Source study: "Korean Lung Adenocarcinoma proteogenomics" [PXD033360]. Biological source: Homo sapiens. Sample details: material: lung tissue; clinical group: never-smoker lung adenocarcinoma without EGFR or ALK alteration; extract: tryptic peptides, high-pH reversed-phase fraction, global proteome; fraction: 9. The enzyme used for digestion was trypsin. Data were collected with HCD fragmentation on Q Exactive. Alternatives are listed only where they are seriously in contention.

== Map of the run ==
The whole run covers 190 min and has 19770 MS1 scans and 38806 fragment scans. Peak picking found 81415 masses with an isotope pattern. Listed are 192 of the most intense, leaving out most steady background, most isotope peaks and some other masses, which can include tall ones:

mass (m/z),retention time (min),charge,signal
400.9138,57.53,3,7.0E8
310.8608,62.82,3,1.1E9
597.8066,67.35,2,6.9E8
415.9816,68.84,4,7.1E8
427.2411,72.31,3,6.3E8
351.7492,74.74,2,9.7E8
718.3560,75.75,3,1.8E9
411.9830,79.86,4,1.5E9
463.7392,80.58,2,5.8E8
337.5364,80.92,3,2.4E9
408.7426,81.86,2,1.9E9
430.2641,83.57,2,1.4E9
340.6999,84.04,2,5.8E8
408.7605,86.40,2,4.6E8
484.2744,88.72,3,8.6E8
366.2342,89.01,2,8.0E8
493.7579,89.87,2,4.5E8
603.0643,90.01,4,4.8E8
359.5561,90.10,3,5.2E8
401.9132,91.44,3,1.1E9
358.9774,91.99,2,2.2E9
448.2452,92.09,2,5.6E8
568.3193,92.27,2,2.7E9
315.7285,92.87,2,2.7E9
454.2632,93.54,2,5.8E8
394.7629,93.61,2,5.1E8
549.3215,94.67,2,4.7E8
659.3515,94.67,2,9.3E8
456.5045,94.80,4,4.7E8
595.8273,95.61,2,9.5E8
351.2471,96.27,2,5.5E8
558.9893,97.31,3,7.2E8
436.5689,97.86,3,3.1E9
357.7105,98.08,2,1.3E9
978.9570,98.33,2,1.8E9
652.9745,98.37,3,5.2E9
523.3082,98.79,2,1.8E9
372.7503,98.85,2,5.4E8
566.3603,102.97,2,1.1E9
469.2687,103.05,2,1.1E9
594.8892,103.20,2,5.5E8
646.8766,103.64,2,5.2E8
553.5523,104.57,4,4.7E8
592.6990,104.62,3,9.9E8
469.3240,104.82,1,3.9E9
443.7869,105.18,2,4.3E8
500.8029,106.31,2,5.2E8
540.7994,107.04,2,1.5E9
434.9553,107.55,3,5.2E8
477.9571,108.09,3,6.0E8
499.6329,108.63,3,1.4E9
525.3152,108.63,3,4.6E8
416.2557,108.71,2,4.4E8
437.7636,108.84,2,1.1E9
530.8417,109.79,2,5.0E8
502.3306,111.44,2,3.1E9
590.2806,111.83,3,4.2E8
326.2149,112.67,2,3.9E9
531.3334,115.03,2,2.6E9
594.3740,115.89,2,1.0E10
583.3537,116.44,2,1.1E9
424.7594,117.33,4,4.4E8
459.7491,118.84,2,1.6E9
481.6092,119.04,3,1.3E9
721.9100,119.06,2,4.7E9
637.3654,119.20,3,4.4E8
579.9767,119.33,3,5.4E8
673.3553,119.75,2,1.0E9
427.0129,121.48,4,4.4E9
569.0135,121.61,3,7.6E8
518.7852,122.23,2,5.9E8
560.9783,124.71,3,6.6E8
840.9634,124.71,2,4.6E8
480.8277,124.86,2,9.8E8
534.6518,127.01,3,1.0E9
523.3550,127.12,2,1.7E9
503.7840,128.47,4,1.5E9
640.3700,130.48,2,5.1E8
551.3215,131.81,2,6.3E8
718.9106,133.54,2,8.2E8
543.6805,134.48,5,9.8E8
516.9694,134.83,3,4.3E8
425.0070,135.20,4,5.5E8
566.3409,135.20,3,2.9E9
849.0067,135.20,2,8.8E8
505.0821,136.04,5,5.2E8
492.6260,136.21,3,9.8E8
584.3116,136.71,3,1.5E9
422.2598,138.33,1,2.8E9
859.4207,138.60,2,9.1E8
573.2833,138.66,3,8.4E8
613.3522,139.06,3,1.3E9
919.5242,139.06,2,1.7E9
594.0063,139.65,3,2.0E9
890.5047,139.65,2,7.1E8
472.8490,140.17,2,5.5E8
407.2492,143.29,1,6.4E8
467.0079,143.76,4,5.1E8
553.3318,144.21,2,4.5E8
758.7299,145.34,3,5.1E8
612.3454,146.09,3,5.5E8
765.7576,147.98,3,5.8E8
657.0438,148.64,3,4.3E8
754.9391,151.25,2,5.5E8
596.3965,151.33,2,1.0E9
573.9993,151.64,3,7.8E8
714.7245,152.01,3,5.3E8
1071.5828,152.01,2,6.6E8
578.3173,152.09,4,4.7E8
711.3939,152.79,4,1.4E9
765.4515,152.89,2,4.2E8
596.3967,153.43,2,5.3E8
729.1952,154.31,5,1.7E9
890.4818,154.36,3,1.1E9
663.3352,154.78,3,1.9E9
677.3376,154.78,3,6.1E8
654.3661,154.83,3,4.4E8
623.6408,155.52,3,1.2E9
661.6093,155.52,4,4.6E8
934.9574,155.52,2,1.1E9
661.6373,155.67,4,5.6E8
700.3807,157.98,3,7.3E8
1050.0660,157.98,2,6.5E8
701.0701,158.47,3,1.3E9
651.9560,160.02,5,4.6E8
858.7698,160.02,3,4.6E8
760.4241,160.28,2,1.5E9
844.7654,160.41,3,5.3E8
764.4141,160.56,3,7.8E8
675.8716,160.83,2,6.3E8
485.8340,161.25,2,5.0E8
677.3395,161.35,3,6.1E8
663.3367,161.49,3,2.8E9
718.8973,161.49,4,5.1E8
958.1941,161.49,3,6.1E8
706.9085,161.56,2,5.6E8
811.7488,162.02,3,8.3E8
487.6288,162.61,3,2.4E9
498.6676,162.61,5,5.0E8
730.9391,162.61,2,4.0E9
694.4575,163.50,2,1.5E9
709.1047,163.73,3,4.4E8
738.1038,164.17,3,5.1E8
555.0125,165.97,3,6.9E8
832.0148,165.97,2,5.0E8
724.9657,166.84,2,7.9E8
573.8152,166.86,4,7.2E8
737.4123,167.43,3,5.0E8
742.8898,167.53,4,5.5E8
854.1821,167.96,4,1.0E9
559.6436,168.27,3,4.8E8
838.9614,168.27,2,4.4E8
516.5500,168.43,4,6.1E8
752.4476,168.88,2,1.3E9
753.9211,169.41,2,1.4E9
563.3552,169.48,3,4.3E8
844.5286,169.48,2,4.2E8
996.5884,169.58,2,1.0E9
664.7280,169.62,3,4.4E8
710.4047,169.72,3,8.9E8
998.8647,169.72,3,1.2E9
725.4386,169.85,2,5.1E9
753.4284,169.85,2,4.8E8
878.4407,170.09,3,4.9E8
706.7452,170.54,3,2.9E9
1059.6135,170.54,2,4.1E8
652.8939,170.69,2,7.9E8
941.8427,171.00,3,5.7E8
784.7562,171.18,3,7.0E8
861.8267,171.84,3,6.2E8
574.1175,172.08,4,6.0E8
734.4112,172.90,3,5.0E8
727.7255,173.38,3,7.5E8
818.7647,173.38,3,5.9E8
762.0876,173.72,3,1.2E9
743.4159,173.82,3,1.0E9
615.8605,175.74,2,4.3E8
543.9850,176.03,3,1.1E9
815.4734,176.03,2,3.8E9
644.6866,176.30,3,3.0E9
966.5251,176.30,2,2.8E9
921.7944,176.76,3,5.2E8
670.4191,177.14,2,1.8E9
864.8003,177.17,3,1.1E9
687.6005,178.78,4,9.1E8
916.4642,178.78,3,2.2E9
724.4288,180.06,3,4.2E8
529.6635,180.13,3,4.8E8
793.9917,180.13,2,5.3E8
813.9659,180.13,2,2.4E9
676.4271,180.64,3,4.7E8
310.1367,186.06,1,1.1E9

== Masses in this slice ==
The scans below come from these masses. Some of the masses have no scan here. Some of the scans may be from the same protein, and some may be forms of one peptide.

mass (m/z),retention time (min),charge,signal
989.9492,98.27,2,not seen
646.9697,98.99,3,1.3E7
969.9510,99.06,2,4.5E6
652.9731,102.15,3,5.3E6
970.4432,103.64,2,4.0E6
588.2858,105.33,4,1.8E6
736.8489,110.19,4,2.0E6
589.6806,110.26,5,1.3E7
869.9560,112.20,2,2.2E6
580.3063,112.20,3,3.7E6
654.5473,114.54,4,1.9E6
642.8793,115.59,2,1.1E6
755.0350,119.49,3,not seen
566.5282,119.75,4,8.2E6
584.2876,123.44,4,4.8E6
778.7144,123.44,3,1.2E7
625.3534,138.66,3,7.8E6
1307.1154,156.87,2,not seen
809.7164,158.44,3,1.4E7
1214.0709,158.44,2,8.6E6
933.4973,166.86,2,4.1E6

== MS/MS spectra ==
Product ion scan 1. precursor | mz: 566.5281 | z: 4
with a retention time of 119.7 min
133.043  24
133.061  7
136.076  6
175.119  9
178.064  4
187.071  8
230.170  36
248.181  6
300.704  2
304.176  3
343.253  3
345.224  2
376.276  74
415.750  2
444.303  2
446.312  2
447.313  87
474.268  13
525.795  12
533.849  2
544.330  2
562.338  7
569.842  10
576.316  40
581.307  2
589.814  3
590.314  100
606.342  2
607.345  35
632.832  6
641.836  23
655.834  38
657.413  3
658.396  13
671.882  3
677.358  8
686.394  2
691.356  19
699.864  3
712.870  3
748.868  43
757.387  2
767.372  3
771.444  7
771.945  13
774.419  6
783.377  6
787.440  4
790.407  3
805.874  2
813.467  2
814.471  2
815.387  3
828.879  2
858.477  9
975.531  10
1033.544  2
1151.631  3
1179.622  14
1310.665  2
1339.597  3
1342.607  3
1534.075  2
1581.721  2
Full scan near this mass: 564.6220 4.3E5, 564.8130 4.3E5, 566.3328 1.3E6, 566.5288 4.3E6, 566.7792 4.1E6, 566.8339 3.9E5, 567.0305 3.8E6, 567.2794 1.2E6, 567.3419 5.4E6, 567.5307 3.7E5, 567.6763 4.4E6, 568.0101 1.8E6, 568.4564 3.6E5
Best match: [TMT6plex]-TLRETYGEMADC[Carbamidomethyl]C[Carbamidomethyl]AK[TMT6plex] [99%]
From: Albumin (ALB, P02768)
Explained peaks:
376.276  y1
447.313  y2
607.345  y3
304.176  y3^2
767.372  y4
444.303  b2
300.704  b3^2
415.750  b5^2
525.795  b7^2
1179.622  b8
590.314  b8^2
1310.665  b9
655.834  b9^2
691.356  b10^2
748.868  b11^2
828.879  b12^2
813.467  b5-NH3
1033.544  b7-NH3
581.307  b8-H2O^2
1151.631  a8
187.071  int GE
133.043  Imm-C(cam)
136.076  Imm-Y
230.170  cleaved tag
814.471  b5-NH3 M+1

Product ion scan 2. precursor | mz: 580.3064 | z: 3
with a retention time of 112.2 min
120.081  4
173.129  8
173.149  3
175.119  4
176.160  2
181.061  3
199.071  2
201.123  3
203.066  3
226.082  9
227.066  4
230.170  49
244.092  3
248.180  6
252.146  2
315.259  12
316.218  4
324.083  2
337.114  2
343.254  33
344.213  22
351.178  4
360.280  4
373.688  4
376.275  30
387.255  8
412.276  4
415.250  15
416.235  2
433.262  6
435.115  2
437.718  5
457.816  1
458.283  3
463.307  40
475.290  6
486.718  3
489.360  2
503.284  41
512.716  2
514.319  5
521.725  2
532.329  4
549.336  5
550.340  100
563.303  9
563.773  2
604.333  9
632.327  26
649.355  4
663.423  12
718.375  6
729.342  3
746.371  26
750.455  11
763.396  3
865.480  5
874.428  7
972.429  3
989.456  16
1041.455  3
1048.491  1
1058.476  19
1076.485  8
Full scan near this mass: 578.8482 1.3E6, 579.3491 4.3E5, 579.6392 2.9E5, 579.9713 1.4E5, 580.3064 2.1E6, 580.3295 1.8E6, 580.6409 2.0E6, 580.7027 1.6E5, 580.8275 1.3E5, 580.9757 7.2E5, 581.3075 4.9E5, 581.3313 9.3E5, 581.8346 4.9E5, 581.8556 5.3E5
Best match: [TMT6plex]-IC[Carbamidomethyl]ENQDSISSK[TMT6plex] [99%]
From: Albumin (ALB, P02768)
Explained peaks:
376.275  y1
463.307  y2
550.340  y3
663.423  y4
750.455  y5
865.480  y6
343.254  b1
503.284  b2
632.327  b3
746.371  b4
874.428  b5
989.456  b6
1076.485  b7
532.329  y3-H2O
729.342  b4-NH3
972.429  b6-NH3
1058.476  b7-H2O
315.259  a1
475.290  a2
604.333  a3
718.375  a4
1048.491  a7
173.129  int SI-CO
201.123  int SI
203.066  int DS
226.082  int EN-H2O
244.092  int EN
230.170  cleaved tag

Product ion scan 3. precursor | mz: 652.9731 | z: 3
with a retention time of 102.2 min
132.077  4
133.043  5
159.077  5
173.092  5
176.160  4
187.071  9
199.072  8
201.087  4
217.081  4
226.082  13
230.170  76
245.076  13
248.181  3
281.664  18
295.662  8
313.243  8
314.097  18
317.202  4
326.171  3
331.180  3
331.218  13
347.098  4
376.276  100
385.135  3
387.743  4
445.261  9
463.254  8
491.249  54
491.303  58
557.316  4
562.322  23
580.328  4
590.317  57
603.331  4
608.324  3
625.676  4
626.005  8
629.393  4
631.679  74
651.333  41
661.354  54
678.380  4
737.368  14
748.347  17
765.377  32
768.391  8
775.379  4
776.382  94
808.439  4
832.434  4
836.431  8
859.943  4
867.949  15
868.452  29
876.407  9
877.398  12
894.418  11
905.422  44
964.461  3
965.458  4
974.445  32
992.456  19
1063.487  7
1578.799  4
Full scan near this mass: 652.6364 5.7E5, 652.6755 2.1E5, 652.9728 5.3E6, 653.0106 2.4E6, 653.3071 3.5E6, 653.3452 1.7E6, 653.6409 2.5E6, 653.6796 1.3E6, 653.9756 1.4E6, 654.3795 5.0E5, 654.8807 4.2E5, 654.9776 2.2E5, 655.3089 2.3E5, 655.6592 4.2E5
Best match: [TMT6plex]-TC[Carbamidomethyl]VADESAENC[Carbamidomethyl]DK[TMT6plex] [99%]
From: Albumin (ALB, P02768)
Explained peaks:
376.276  y1
491.303  y2
651.333  y3
326.171  y3^2
765.377  y4
894.418  y5
965.458  y6
331.218  b1
491.249  b2
590.317  b3
661.354  b4
776.382  b5
905.422  b6
992.456  b7
1063.487  b8
748.347  y4-NH3
876.407  y5-H2O
877.398  y5-NH3
974.445  b7-H2O
463.254  a2
562.322  a3
964.461  a7
159.077  int SA
173.092  int AE-CO
187.071  int AD
199.072  int ES-H2O
201.087  int AE
217.081  int ES
245.076  int DE
133.043  Imm-C(cam)
230.170  cleaved tag

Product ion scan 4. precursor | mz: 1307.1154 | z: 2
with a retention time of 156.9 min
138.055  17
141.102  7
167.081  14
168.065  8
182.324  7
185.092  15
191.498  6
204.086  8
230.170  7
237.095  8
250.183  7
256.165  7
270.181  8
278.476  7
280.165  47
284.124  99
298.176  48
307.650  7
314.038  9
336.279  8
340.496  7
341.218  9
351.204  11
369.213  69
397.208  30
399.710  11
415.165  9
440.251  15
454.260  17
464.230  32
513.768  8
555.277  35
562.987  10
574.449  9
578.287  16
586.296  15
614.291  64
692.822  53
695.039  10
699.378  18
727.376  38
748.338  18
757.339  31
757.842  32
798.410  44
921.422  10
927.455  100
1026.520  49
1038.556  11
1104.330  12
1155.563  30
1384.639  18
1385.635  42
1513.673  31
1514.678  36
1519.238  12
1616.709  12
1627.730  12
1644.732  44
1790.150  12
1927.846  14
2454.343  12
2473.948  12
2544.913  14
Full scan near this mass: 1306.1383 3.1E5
Best match: [TMT6plex]-SHC[Carbamidomethyl]IAEVENDEMPADLPSLAAD [90%]
From: Albumin (ALB, P02768)
Explained peaks:
454.260  b2
614.291  b3
727.376  b4
798.410  b5
927.455  b6
1026.520  b7
1155.563  b8
1384.639  b10
1513.673  b11
757.339  b11^2
1644.732  b12
1927.846  b15
555.277  y6-H2O
748.338  b11-H2O^2
586.296  a3
699.378  a4
256.165  int LAA
280.165  int LPS-H2O
284.124  int PAD
298.176  int LPS
369.213  int PSLA
397.208  int PADL
415.165  int MPAD
440.251  int PSLAA
230.170  cleaved tag
757.842  b11^2 M+1
1514.678  b11 M+1

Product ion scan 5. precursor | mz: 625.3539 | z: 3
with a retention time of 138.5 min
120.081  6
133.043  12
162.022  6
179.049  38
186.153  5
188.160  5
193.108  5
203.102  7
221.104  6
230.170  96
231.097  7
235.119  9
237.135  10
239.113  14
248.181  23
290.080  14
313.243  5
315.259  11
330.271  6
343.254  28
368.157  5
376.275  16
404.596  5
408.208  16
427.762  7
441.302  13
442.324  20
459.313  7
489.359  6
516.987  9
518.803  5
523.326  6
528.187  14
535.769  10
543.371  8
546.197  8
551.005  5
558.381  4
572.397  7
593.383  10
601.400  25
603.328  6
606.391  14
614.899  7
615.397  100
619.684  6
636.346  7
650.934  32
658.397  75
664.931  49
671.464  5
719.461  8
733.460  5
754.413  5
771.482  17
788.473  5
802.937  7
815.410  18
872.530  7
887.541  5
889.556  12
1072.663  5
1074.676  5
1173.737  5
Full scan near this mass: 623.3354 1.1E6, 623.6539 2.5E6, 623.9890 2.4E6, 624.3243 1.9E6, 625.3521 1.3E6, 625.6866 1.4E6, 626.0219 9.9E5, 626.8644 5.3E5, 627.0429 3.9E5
Best match: [TMT6plex]-LVTDLTK[TMT6plex]VHTEC[Carbamidomethyl] [99%]
From: Albumin (ALB, P02768)
Explained peaks:
179.049  y1
546.197  y4
343.254  b1
442.324  b2
543.371  b3
658.397  b4
771.482  b5
872.530  b6
615.397  b7^2
664.931  b8^2
733.460  b9^2
290.080  y2-H2O
528.187  y4-H2O
606.391  b7-H2O^2
315.259  a1
619.684  precursor-NH3^3
203.102  int TE-CO
221.104  int HT-H2O
231.097  int TE
237.135  int VH
239.113  int HT
368.157  int HTE
441.302  int TK[TMT6plex]-H2O
459.313  int TK[TMT6plex]
558.381  int TK[TMT6plex]V
572.397  int LTK[TMT6plex]
671.464  int LTK[TMT6plex]V
133.043  Imm-C(cam)
230.170  cleaved tag

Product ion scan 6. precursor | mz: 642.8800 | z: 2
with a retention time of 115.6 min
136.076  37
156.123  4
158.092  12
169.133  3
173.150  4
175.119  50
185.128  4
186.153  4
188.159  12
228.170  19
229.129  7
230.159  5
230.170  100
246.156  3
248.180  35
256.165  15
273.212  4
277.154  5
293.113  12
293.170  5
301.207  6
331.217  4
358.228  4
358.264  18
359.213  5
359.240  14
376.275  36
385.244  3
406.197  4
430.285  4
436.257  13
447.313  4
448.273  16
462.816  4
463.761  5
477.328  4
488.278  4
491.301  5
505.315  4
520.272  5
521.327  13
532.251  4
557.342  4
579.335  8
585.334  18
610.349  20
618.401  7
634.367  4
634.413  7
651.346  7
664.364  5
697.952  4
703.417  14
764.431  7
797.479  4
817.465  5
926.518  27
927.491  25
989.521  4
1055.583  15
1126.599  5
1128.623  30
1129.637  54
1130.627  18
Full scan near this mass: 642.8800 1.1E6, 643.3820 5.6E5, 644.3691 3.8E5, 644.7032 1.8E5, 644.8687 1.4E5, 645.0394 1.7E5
Best match: K[TMT6plex]YLYEIAR [55%]; [TMT6plex]-KYLYEIAR [40%]
From: Albumin (ALB, P02768)
Explained peaks (best match):
175.119  y1
246.156  y2
359.240  y3
488.278  y4
651.346  y5
764.431  y6
927.491  y7
521.327  b2
634.413  b3
797.479  b4
926.518  b5
463.761  b5^2
158.092  y1-NH3
229.129  y2-NH3
634.367  precursor-NH3^2
406.197  int LYE
136.076  Imm-Y
230.170  cleaved tag

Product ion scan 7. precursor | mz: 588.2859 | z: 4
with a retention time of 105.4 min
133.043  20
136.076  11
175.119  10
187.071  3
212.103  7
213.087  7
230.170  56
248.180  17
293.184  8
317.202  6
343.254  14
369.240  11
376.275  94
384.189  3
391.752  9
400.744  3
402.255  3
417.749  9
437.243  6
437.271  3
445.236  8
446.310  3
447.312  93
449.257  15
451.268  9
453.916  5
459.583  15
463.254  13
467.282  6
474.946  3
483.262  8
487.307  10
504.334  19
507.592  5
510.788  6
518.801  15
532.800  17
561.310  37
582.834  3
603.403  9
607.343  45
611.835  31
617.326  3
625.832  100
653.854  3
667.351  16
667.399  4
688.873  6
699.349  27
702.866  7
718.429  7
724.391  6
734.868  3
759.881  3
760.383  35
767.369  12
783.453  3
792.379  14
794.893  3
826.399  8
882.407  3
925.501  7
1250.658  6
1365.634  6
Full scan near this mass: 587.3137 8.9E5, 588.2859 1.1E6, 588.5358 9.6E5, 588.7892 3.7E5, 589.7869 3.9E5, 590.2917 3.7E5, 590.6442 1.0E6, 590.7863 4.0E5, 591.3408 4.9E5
Against scan 1, the neutral mass is about 87.03 Da heavier. Shared peaks include scan 1's y1, y2, y3 and y4. Moved by the same mass, divided by the ion's charge: that scan's b9^2 to 699.349 (b10^2 here), b10^2 to 734.868 (b11^2 here), b11^2 to 792.379 (b12^2 here).
Best match: [TMT6plex]-ATLRETYGEM[Oxidation]ADC[Carbamidomethyl]C[Carbamidomethyl]AK[TMT6plex] [99%]
From: Albumin (ALB, P02768)
Explained peaks:
376.275  y1
447.312  y2
607.343  y3
767.369  y4
384.189  y4^2
882.407  y5
402.255  b2
400.744  b5^2
451.268  b6^2
532.800  b7^2
561.310  b8^2
1250.658  b9
625.832  b9^2
699.349  b10^2
734.868  b11^2
792.379  b12^2
783.453  b5-NH3
187.071  int GE
133.043  Imm-C(cam)
136.076  Imm-Y
230.170  cleaved tag

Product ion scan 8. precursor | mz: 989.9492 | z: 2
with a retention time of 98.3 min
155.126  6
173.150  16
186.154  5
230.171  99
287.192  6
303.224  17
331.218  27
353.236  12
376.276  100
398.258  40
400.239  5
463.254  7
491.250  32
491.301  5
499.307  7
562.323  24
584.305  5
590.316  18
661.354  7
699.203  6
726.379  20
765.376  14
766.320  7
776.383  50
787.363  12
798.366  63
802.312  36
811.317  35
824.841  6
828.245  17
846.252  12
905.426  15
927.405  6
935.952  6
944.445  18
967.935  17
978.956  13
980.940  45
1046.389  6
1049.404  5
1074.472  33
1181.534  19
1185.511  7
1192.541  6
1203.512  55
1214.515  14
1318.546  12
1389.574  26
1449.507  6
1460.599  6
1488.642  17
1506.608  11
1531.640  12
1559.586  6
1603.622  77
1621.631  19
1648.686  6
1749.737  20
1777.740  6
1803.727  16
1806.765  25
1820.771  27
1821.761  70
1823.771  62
Against scan 3, this peptide measures about 21.99 Da heavier. The peaks in common include scan 3's b2, b3, b4, b5, b6, y1, y2 and y4.
Best match: [TMT6plex]-TC[Carbamidomethyl]VADESAENC[Carbamidomethyl]DK[TMT6plex], carrying a sodium ion in place of a proton (+21.982 Da) at an undetermined site [90%]
From: Albumin (ALB, P02768)
Explained peaks:
376.276  y1
491.301  y2
765.376  y4
1074.472  y7
1203.512  y8
1318.546  y9
1389.574  y10
1488.642  y11
1648.686  y12
824.841  y12^2
331.218  b1
491.250  b2
590.316  b3
661.354  b4
776.383  b5
905.426  b6
1214.515  b9
1603.622  b12
1185.511  y8-H2O
303.224  a1
463.254  a2
562.323  a3
980.940  precursor-H2O^2
230.171  cleaved tag

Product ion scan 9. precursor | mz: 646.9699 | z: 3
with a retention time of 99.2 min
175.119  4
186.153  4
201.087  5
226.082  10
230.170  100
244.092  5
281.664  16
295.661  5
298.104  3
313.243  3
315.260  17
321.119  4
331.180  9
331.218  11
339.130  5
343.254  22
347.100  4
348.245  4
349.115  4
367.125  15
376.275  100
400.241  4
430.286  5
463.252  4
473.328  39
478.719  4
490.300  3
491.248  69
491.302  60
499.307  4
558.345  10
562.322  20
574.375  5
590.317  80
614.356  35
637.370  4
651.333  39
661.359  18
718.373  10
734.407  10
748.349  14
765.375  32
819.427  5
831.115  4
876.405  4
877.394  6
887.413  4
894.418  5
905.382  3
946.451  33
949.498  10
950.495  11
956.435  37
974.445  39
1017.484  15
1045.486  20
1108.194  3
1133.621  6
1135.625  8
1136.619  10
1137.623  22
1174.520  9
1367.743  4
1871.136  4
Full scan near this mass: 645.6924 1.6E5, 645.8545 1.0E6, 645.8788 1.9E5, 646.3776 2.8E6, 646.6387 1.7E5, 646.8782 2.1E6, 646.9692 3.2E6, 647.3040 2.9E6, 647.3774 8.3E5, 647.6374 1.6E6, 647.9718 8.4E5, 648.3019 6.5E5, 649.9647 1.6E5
Relative to scan 3, this peptide measures about 18.01 Da lighter. Recurring here: scan 3's b2, b3, b4, y1, y2, y3, y4 and y5. Moved by the same mass: scan 3's b6 to 887.413, b7 to 974.445, b8 to 1045.486.
Best match: [TMT6plex]-TC[Carbamidomethyl]VAD[Dehydrated]ESAENC[Carbamidomethyl]DK[TMT6plex] [55%]; [TMT6plex]-TC[Carbamidomethyl]VADE[Dehydrated]SAENC[Carbamidomethyl]DK[TMT6plex] [30%]
From: Albumin (ALB, P02768)
Explained peaks (best match):
376.275  y1
491.302  y2
651.333  y3
765.375  y4
894.418  y5
331.218  b1
491.248  b2
590.317  b3
661.359  b4
887.413  b6
974.445  b7
1045.486  b8
1174.520  b9
748.349  y4-NH3
876.405  y5-H2O
877.394  y5-NH3
956.435  b7-H2O
463.252  a2
562.322  a3
946.451  a7
1017.484  a8
201.087  int AE
226.082  int EN-H2O
244.092  int EN
298.104  int AD[Dehydrated]E
230.170  cleaved tag

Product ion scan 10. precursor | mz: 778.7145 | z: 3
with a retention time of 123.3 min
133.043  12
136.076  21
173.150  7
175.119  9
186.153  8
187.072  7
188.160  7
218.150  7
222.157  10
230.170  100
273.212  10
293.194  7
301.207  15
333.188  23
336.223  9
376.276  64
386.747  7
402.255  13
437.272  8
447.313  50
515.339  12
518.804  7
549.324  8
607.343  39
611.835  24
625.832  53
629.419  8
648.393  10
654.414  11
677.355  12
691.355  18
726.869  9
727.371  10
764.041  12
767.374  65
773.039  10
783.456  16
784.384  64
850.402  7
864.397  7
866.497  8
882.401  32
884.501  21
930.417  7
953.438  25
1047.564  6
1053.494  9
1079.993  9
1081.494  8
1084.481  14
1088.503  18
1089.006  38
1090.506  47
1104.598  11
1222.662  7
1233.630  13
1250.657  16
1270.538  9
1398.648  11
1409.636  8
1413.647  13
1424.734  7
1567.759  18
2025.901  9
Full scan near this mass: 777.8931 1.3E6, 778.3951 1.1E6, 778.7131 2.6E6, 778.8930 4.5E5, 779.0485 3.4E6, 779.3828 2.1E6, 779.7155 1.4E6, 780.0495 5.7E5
Against scan 7, the neutral mass is about 15.99 Da lighter. The peaks in common include scan 7's b2, b9, b9^2, y1, y2, y3, y4 and y5. Moved by the same mass, divided by the ion's charge: that scan's b10^2 to 691.355, b11^2 to 726.869, b12^2 to 784.384.
Best match: [TMT6plex]-ATLRETYGEMADC[Carbamidomethyl]C[Carbamidomethyl]AK[TMT6plex] [99%]
From: Albumin (ALB, P02768)
Explained peaks:
376.276  y1
447.313  y2
607.343  y3
767.374  y4
882.401  y5
953.438  y6
1084.481  y7
1270.538  y9
301.207  b1
402.255  b2
515.339  b3
336.223  b4^2
1250.657  b9
625.832  b9^2
691.355  b10^2
726.869  b11^2
1567.759  b12
784.384  b12^2
864.397  b13^2
654.414  b4-NH3
783.456  b5-NH3
884.501  b6-NH3
1047.564  b7-NH3
1104.598  b8-NH3
1233.630  b9-NH3
273.212  a1
1222.662  a9
773.039  precursor-NH3^3
187.072  int GE
133.043  Imm-C(cam)
136.076  Imm-Y
230.170  cleaved tag
727.371  b11^2 M+1

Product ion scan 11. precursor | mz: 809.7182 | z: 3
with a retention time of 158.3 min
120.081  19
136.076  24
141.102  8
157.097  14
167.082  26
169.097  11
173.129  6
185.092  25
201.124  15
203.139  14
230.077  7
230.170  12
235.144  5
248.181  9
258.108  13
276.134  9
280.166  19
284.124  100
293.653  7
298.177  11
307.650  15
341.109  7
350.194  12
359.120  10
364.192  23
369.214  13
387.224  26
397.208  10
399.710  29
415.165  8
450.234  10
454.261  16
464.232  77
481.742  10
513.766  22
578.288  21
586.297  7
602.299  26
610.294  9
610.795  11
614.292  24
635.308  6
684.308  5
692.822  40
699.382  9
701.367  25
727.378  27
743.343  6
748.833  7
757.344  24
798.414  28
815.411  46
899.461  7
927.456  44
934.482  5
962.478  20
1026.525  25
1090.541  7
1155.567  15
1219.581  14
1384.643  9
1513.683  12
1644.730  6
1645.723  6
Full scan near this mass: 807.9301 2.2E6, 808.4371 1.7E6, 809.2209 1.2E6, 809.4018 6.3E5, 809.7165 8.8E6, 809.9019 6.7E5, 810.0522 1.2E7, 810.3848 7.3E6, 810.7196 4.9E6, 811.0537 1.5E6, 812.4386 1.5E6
Against scan 4, this peptide measures about 186.08 Da lighter. The peaks in common include scan 4's b5, b6, b7, b8, b10, b11, b11^2 and b12.
Best match: [TMT6plex]-SHC[Carbamidomethyl]IAEVENDEMPADLPSLA [99%]
From: Albumin (ALB, P02768)
Explained peaks:
203.139  y2
387.224  y4
454.261  b2
614.292  b3
307.650  b3^2
727.378  b4
364.192  b4^2
798.414  b5
399.710  b5^2
927.456  b6
464.232  b6^2
1026.525  b7
513.766  b7^2
1155.567  b8
578.288  b8^2
635.308  b9^2
1384.643  b10
692.822  b10^2
1513.683  b11
757.344  b11^2
1644.730  b12
369.214  y4-H2O
684.308  b10-NH3^2
748.833  b11-NH3^2
586.297  a3
699.382  a4
899.461  a6
141.102  int PA-CO
157.097  int PS-CO
167.082  int PS-H2O
169.097  int PA
173.129  int SL-CO
185.092  int PS
201.124  int SL
230.077  int ND
280.166  int LPS-H2O
284.124  int PAD
298.177  int LPS
341.109  int END-H2O
359.120  int END
397.208  int PADL
415.165  int MPAD
230.170  cleaved tag
1645.723  b12 M+1

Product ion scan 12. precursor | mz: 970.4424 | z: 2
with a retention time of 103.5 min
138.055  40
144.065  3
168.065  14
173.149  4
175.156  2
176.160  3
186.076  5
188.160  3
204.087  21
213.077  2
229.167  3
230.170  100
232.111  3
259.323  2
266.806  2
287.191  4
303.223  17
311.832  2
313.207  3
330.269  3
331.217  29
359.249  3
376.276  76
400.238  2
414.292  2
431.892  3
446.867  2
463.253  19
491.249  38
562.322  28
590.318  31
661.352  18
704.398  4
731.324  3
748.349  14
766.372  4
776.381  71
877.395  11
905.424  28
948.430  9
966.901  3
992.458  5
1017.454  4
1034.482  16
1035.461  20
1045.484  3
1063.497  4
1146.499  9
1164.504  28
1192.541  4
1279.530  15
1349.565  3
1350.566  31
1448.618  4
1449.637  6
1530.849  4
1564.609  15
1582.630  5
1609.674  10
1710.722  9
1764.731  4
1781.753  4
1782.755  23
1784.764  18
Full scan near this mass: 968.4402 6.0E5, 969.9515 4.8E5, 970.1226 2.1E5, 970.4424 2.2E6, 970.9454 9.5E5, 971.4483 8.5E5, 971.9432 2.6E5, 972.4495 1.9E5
Relative to scan 3, the neutral mass is about 17.03 Da lighter. The peaks in common include that scan's b2, b3, b4, b5, b6, b7, b8 and y1. Moved by the same mass: scan 3's y4 to 748.349, y5 to 877.395, y6 to 948.430.
Best match: [TMT6plex]-TC[Carbamidomethyl]VADESAEN[Ammonia-loss]C[Carbamidomethyl]DK[TMT6plex] [75%]
From: Albumin (ALB, P02768), if the peptide is right
Explained peaks:
376.276  y1
748.349  y4
877.395  y5
948.430  y6
1035.461  y7
1164.504  y8
1279.530  y9
1350.566  y10
1449.637  y11
1609.674  y12
331.217  b1
491.249  b2
590.318  b3
661.352  b4
776.381  b5
905.424  b6
992.458  b7
1063.497  b8
1192.541  b9
1564.609  b12
359.249  y1-NH3
731.324  y4-NH3
1017.454  y7-H2O
1146.499  y8-H2O
1045.484  b8-H2O
303.223  a1
463.253  a2
562.322  a3
230.170  cleaved tag

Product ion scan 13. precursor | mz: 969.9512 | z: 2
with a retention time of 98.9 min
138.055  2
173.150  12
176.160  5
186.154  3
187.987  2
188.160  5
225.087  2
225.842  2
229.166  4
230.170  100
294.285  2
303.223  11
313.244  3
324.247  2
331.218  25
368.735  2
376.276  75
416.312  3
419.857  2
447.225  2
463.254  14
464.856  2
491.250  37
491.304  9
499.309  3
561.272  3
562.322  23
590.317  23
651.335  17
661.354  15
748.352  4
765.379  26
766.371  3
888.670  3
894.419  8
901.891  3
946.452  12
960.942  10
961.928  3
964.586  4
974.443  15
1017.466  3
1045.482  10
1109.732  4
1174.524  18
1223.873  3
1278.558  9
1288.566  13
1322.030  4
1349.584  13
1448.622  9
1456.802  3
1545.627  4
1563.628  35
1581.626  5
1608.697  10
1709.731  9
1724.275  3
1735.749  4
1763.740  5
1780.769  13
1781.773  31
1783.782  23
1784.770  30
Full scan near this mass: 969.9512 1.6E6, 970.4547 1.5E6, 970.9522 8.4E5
Best match: [TMT6plex]-TC[Carbamidomethyl]VAD[Dehydrated]ESAENC[Carbamidomethyl]DK[TMT6plex] [40%]; [TMT6plex]-TC[Carbamidomethyl]VADES[Dehydrated]AENC[Carbamidomethyl]DK[TMT6plex] [25%]; [TMT6plex]-TC[Carbamidomethyl]VADE[Dehydrated]SAENC[Carbamidomethyl]DK[TMT6plex] [20%]
From: Albumin (ALB, P02768)
Explained peaks (best match):
376.276  y1
491.304  y2
651.335  y3
765.379  y4
894.419  y5
1278.558  y9
1349.584  y10
1608.697  y12
331.218  b1
491.250  b2
590.317  b3
661.354  b4
974.443  b7
1045.482  b8
1174.524  b9
1288.566  b10
1563.628  b12
748.352  y4-NH3
1545.627  b12-H2O
303.223  a1
463.254  a2
562.322  a3
946.452  a7
960.942  precursor-H2O^2
230.170  cleaved tag

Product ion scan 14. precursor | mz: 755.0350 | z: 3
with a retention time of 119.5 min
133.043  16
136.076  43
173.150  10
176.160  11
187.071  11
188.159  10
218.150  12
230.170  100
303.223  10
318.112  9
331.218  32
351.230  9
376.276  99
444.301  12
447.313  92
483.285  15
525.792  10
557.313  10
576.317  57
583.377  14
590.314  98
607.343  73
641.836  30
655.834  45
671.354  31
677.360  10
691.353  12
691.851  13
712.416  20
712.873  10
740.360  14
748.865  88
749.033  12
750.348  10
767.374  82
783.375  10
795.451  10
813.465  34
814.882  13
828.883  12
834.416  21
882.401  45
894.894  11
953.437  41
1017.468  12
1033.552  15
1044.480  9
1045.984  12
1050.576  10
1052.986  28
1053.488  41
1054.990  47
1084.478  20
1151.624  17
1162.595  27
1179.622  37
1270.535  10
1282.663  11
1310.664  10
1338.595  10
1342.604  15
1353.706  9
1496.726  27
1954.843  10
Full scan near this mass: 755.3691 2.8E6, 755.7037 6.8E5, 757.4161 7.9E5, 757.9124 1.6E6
The same neutral mass as scan 1, at another charge and at about the same time. Recurring here: scan 1's b9^2, b10^2, b11^2, b12^2, y1, y2, y3 and y4.
Best match: [TMT6plex]-TLRETYGEMADC[Carbamidomethyl]C[Carbamidomethyl]AK[TMT6plex] [99%]
From: Albumin (ALB, P02768)
Explained peaks:
376.276  y1
447.313  y2
607.343  y3
767.374  y4
882.401  y5
953.437  y6
1084.478  y7
1270.535  y9
331.218  b1
444.301  b2
1050.576  b7
525.792  b7^2
1179.622  b8
590.314  b8^2
1310.664  b9
655.834  b9^2
691.353  b10^2
1496.726  b11
748.865  b11^2
828.883  b12^2
750.348  y4-NH3
583.377  b3-NH3
712.416  b4-NH3
813.465  b5-NH3
1033.552  b7-NH3
1162.595  b8-NH3
740.360  b11-NH3^2
303.223  a1
1151.624  a8
1282.663  a9
749.033  precursor-H2O^3
187.071  int GE
318.112  int GEM
133.043  Imm-C(cam)
136.076  Imm-Y
230.170  cleaved tag
691.851  b10^2 M+1

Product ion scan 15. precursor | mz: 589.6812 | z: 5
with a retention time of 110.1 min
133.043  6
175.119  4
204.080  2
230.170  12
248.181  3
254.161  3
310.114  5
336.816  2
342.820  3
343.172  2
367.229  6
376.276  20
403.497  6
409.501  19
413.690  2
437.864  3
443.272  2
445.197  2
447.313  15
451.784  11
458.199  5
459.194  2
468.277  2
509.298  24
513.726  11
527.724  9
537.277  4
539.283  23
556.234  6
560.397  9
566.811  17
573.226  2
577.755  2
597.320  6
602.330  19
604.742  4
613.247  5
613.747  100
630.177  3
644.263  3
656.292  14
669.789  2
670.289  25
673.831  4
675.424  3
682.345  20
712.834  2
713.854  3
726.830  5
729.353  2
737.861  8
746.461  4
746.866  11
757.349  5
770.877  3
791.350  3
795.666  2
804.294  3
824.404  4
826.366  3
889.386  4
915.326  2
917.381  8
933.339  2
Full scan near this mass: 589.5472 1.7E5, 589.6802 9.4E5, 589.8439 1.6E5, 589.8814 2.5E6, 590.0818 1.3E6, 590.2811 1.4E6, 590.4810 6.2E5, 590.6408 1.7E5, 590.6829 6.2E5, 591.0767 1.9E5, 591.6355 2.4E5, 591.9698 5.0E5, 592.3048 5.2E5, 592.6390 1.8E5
Best match: [TMT6plex]-HTEC[Carbamidomethyl]C[Carbamidomethyl]HGDLLEC[Carbamidomethyl]ADDRADLAK[TMT6plex] [99%]
From: Albumin (ALB, P02768)
Explained peaks:
376.276  y1
447.313  y2
560.397  y3
675.424  y4
746.461  y5
451.784  y6^2
509.298  y7^2
566.811  y8^2
602.330  y9^2
682.345  y10^2
746.866  y11^2
826.366  y19^3
367.229  b1
468.277  b2
597.320  b3
757.349  b4
917.381  b5
459.194  b5^2
527.724  b6^2
556.234  b7^2
613.747  b8^2
409.501  b8^3
670.289  b9^2
726.830  b10^2
791.350  b11^2
795.666  b18^3
443.272  y6-NH3^2
673.831  y10-NH3^2
737.861  y11-H2O^2
604.742  b8-H2O^2
729.353  a4
889.386  a5
310.114  int HGD
343.172  int DRA
458.199  int ADDR
133.043  Imm-C(cam)
230.170  cleaved tag

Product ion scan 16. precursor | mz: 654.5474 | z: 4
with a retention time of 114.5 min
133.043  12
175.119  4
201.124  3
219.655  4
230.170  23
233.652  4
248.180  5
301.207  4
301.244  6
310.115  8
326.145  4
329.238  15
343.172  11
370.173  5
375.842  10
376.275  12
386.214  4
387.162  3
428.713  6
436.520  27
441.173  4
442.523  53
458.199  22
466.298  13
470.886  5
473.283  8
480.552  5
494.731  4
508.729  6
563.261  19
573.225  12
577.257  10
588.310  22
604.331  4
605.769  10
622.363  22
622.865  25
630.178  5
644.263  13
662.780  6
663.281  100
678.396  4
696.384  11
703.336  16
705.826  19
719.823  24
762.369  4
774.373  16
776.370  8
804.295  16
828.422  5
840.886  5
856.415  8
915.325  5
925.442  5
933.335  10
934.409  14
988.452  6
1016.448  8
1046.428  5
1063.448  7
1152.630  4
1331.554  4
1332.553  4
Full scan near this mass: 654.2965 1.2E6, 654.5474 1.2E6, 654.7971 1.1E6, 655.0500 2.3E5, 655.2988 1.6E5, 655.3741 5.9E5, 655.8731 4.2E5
Best match: [TMT6plex]-VHTEC[Carbamidomethyl]C[Carbamidomethyl]HGDLLEC[Carbamidomethyl]ADDRADL [90%]
From: Albumin (ALB, P02768)
Explained peaks:
329.238  b1
466.298  b2
233.652  b2^2
696.384  b4
856.415  b5
428.713  b5^2
1016.448  b6
508.729  b6^2
577.257  b7^2
605.769  b8^2
663.281  b9^2
442.523  b9^3
719.823  b10^2
776.370  b11^2
840.886  b12^2
1046.428  y9-H2O
301.244  a1
828.422  a5
988.452  a6
310.115  int HGD
343.172  int DRA
387.162  int DDR
458.199  int ADDR
133.043  Imm-C(cam)
230.170  cleaved tag

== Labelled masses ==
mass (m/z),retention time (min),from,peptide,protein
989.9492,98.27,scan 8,[TMT6plex]-TC[Carbamidomethyl]VADESAENC[Carbamidomethyl]DK[TMT6plex] with a sodium ion in place of a proton (+21.982 Da); the site is not settled,ALB
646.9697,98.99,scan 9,[TMT6plex]-TC[Carbamidomethyl]VAD[Dehydrated]ESAENC[Carbamidomethyl]DK[TMT6plex] (site uncertain),ALB
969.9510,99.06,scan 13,[TMT6plex]-TC[Carbamidomethyl]VAD[Dehydrated]ESAENC[Carbamidomethyl]DK[TMT6plex] (site uncertain),ALB
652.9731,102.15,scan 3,[TMT6plex]-TC[Carbamidomethyl]VADESAENC[Carbamidomethyl]DK[TMT6plex],ALB
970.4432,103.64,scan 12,[TMT6plex]-TC[Carbamidomethyl]VADESAEN[Ammonia-loss]C[Carbamidomethyl]DK[TMT6plex] (uncertain),"ALB, if the peptide is right"
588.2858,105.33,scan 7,[TMT6plex]-ATLRETYGEM[Oxidation]ADC[Carbamidomethyl]C[Carbamidomethyl]AK[TMT6plex],ALB
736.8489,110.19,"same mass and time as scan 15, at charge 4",[TMT6plex]-HTEC[Carbamidomethyl]C[Carbamidomethyl]HGDLLEC[Carbamidomethyl]ADDRADLAK[TMT6plex],ALB
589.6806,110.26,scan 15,[TMT6plex]-HTEC[Carbamidomethyl]C[Carbamidomethyl]HGDLLEC[Carbamidomethyl]ADDRADLAK[TMT6plex],ALB
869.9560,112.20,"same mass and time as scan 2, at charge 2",[TMT6plex]-IC[Carbamidomethyl]ENQDSISSK[TMT6plex],ALB
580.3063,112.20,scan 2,[TMT6plex]-IC[Carbamidomethyl]ENQDSISSK[TMT6plex],ALB
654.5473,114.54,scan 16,[TMT6plex]-VHTEC[Carbamidomethyl]C[Carbamidomethyl]HGDLLEC[Carbamidomethyl]ADDRADL,ALB
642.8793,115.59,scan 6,K[TMT6plex]YLYEIAR (site uncertain),ALB
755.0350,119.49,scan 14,[TMT6plex]-TLRETYGEMADC[Carbamidomethyl]C[Carbamidomethyl]AK[TMT6plex],ALB
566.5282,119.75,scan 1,[TMT6plex]-TLRETYGEMADC[Carbamidomethyl]C[Carbamidomethyl]AK[TMT6plex],ALB
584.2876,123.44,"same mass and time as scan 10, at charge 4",[TMT6plex]-ATLRETYGEMADC[Carbamidomethyl]C[Carbamidomethyl]AK[TMT6plex],ALB
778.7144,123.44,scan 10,[TMT6plex]-ATLRETYGEMADC[Carbamidomethyl]C[Carbamidomethyl]AK[TMT6plex],ALB
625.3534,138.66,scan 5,[TMT6plex]-LVTDLTK[TMT6plex]VHTEC[Carbamidomethyl],ALB
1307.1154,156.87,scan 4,[TMT6plex]-SHC[Carbamidomethyl]IAEVENDEMPADLPSLAAD,ALB
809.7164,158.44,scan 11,[TMT6plex]-SHC[Carbamidomethyl]IAEVENDEMPADLPSLA,ALB
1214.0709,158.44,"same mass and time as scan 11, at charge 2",[TMT6plex]-SHC[Carbamidomethyl]IAEVENDEMPADLPSLA,ALB
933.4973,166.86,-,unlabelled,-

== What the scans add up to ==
- Scans 1, 2, 3, 4, 5, 6, 7, 8, 9, 10, 11, 13, 14, 15 and 16: 10 peptides of Albumin (ALB, P02768). These scans cover residues 76-88, 102-117, 161-168, 258-286, 288-298 and 311-332 of its 609 residues. Scan 12 may belong here too.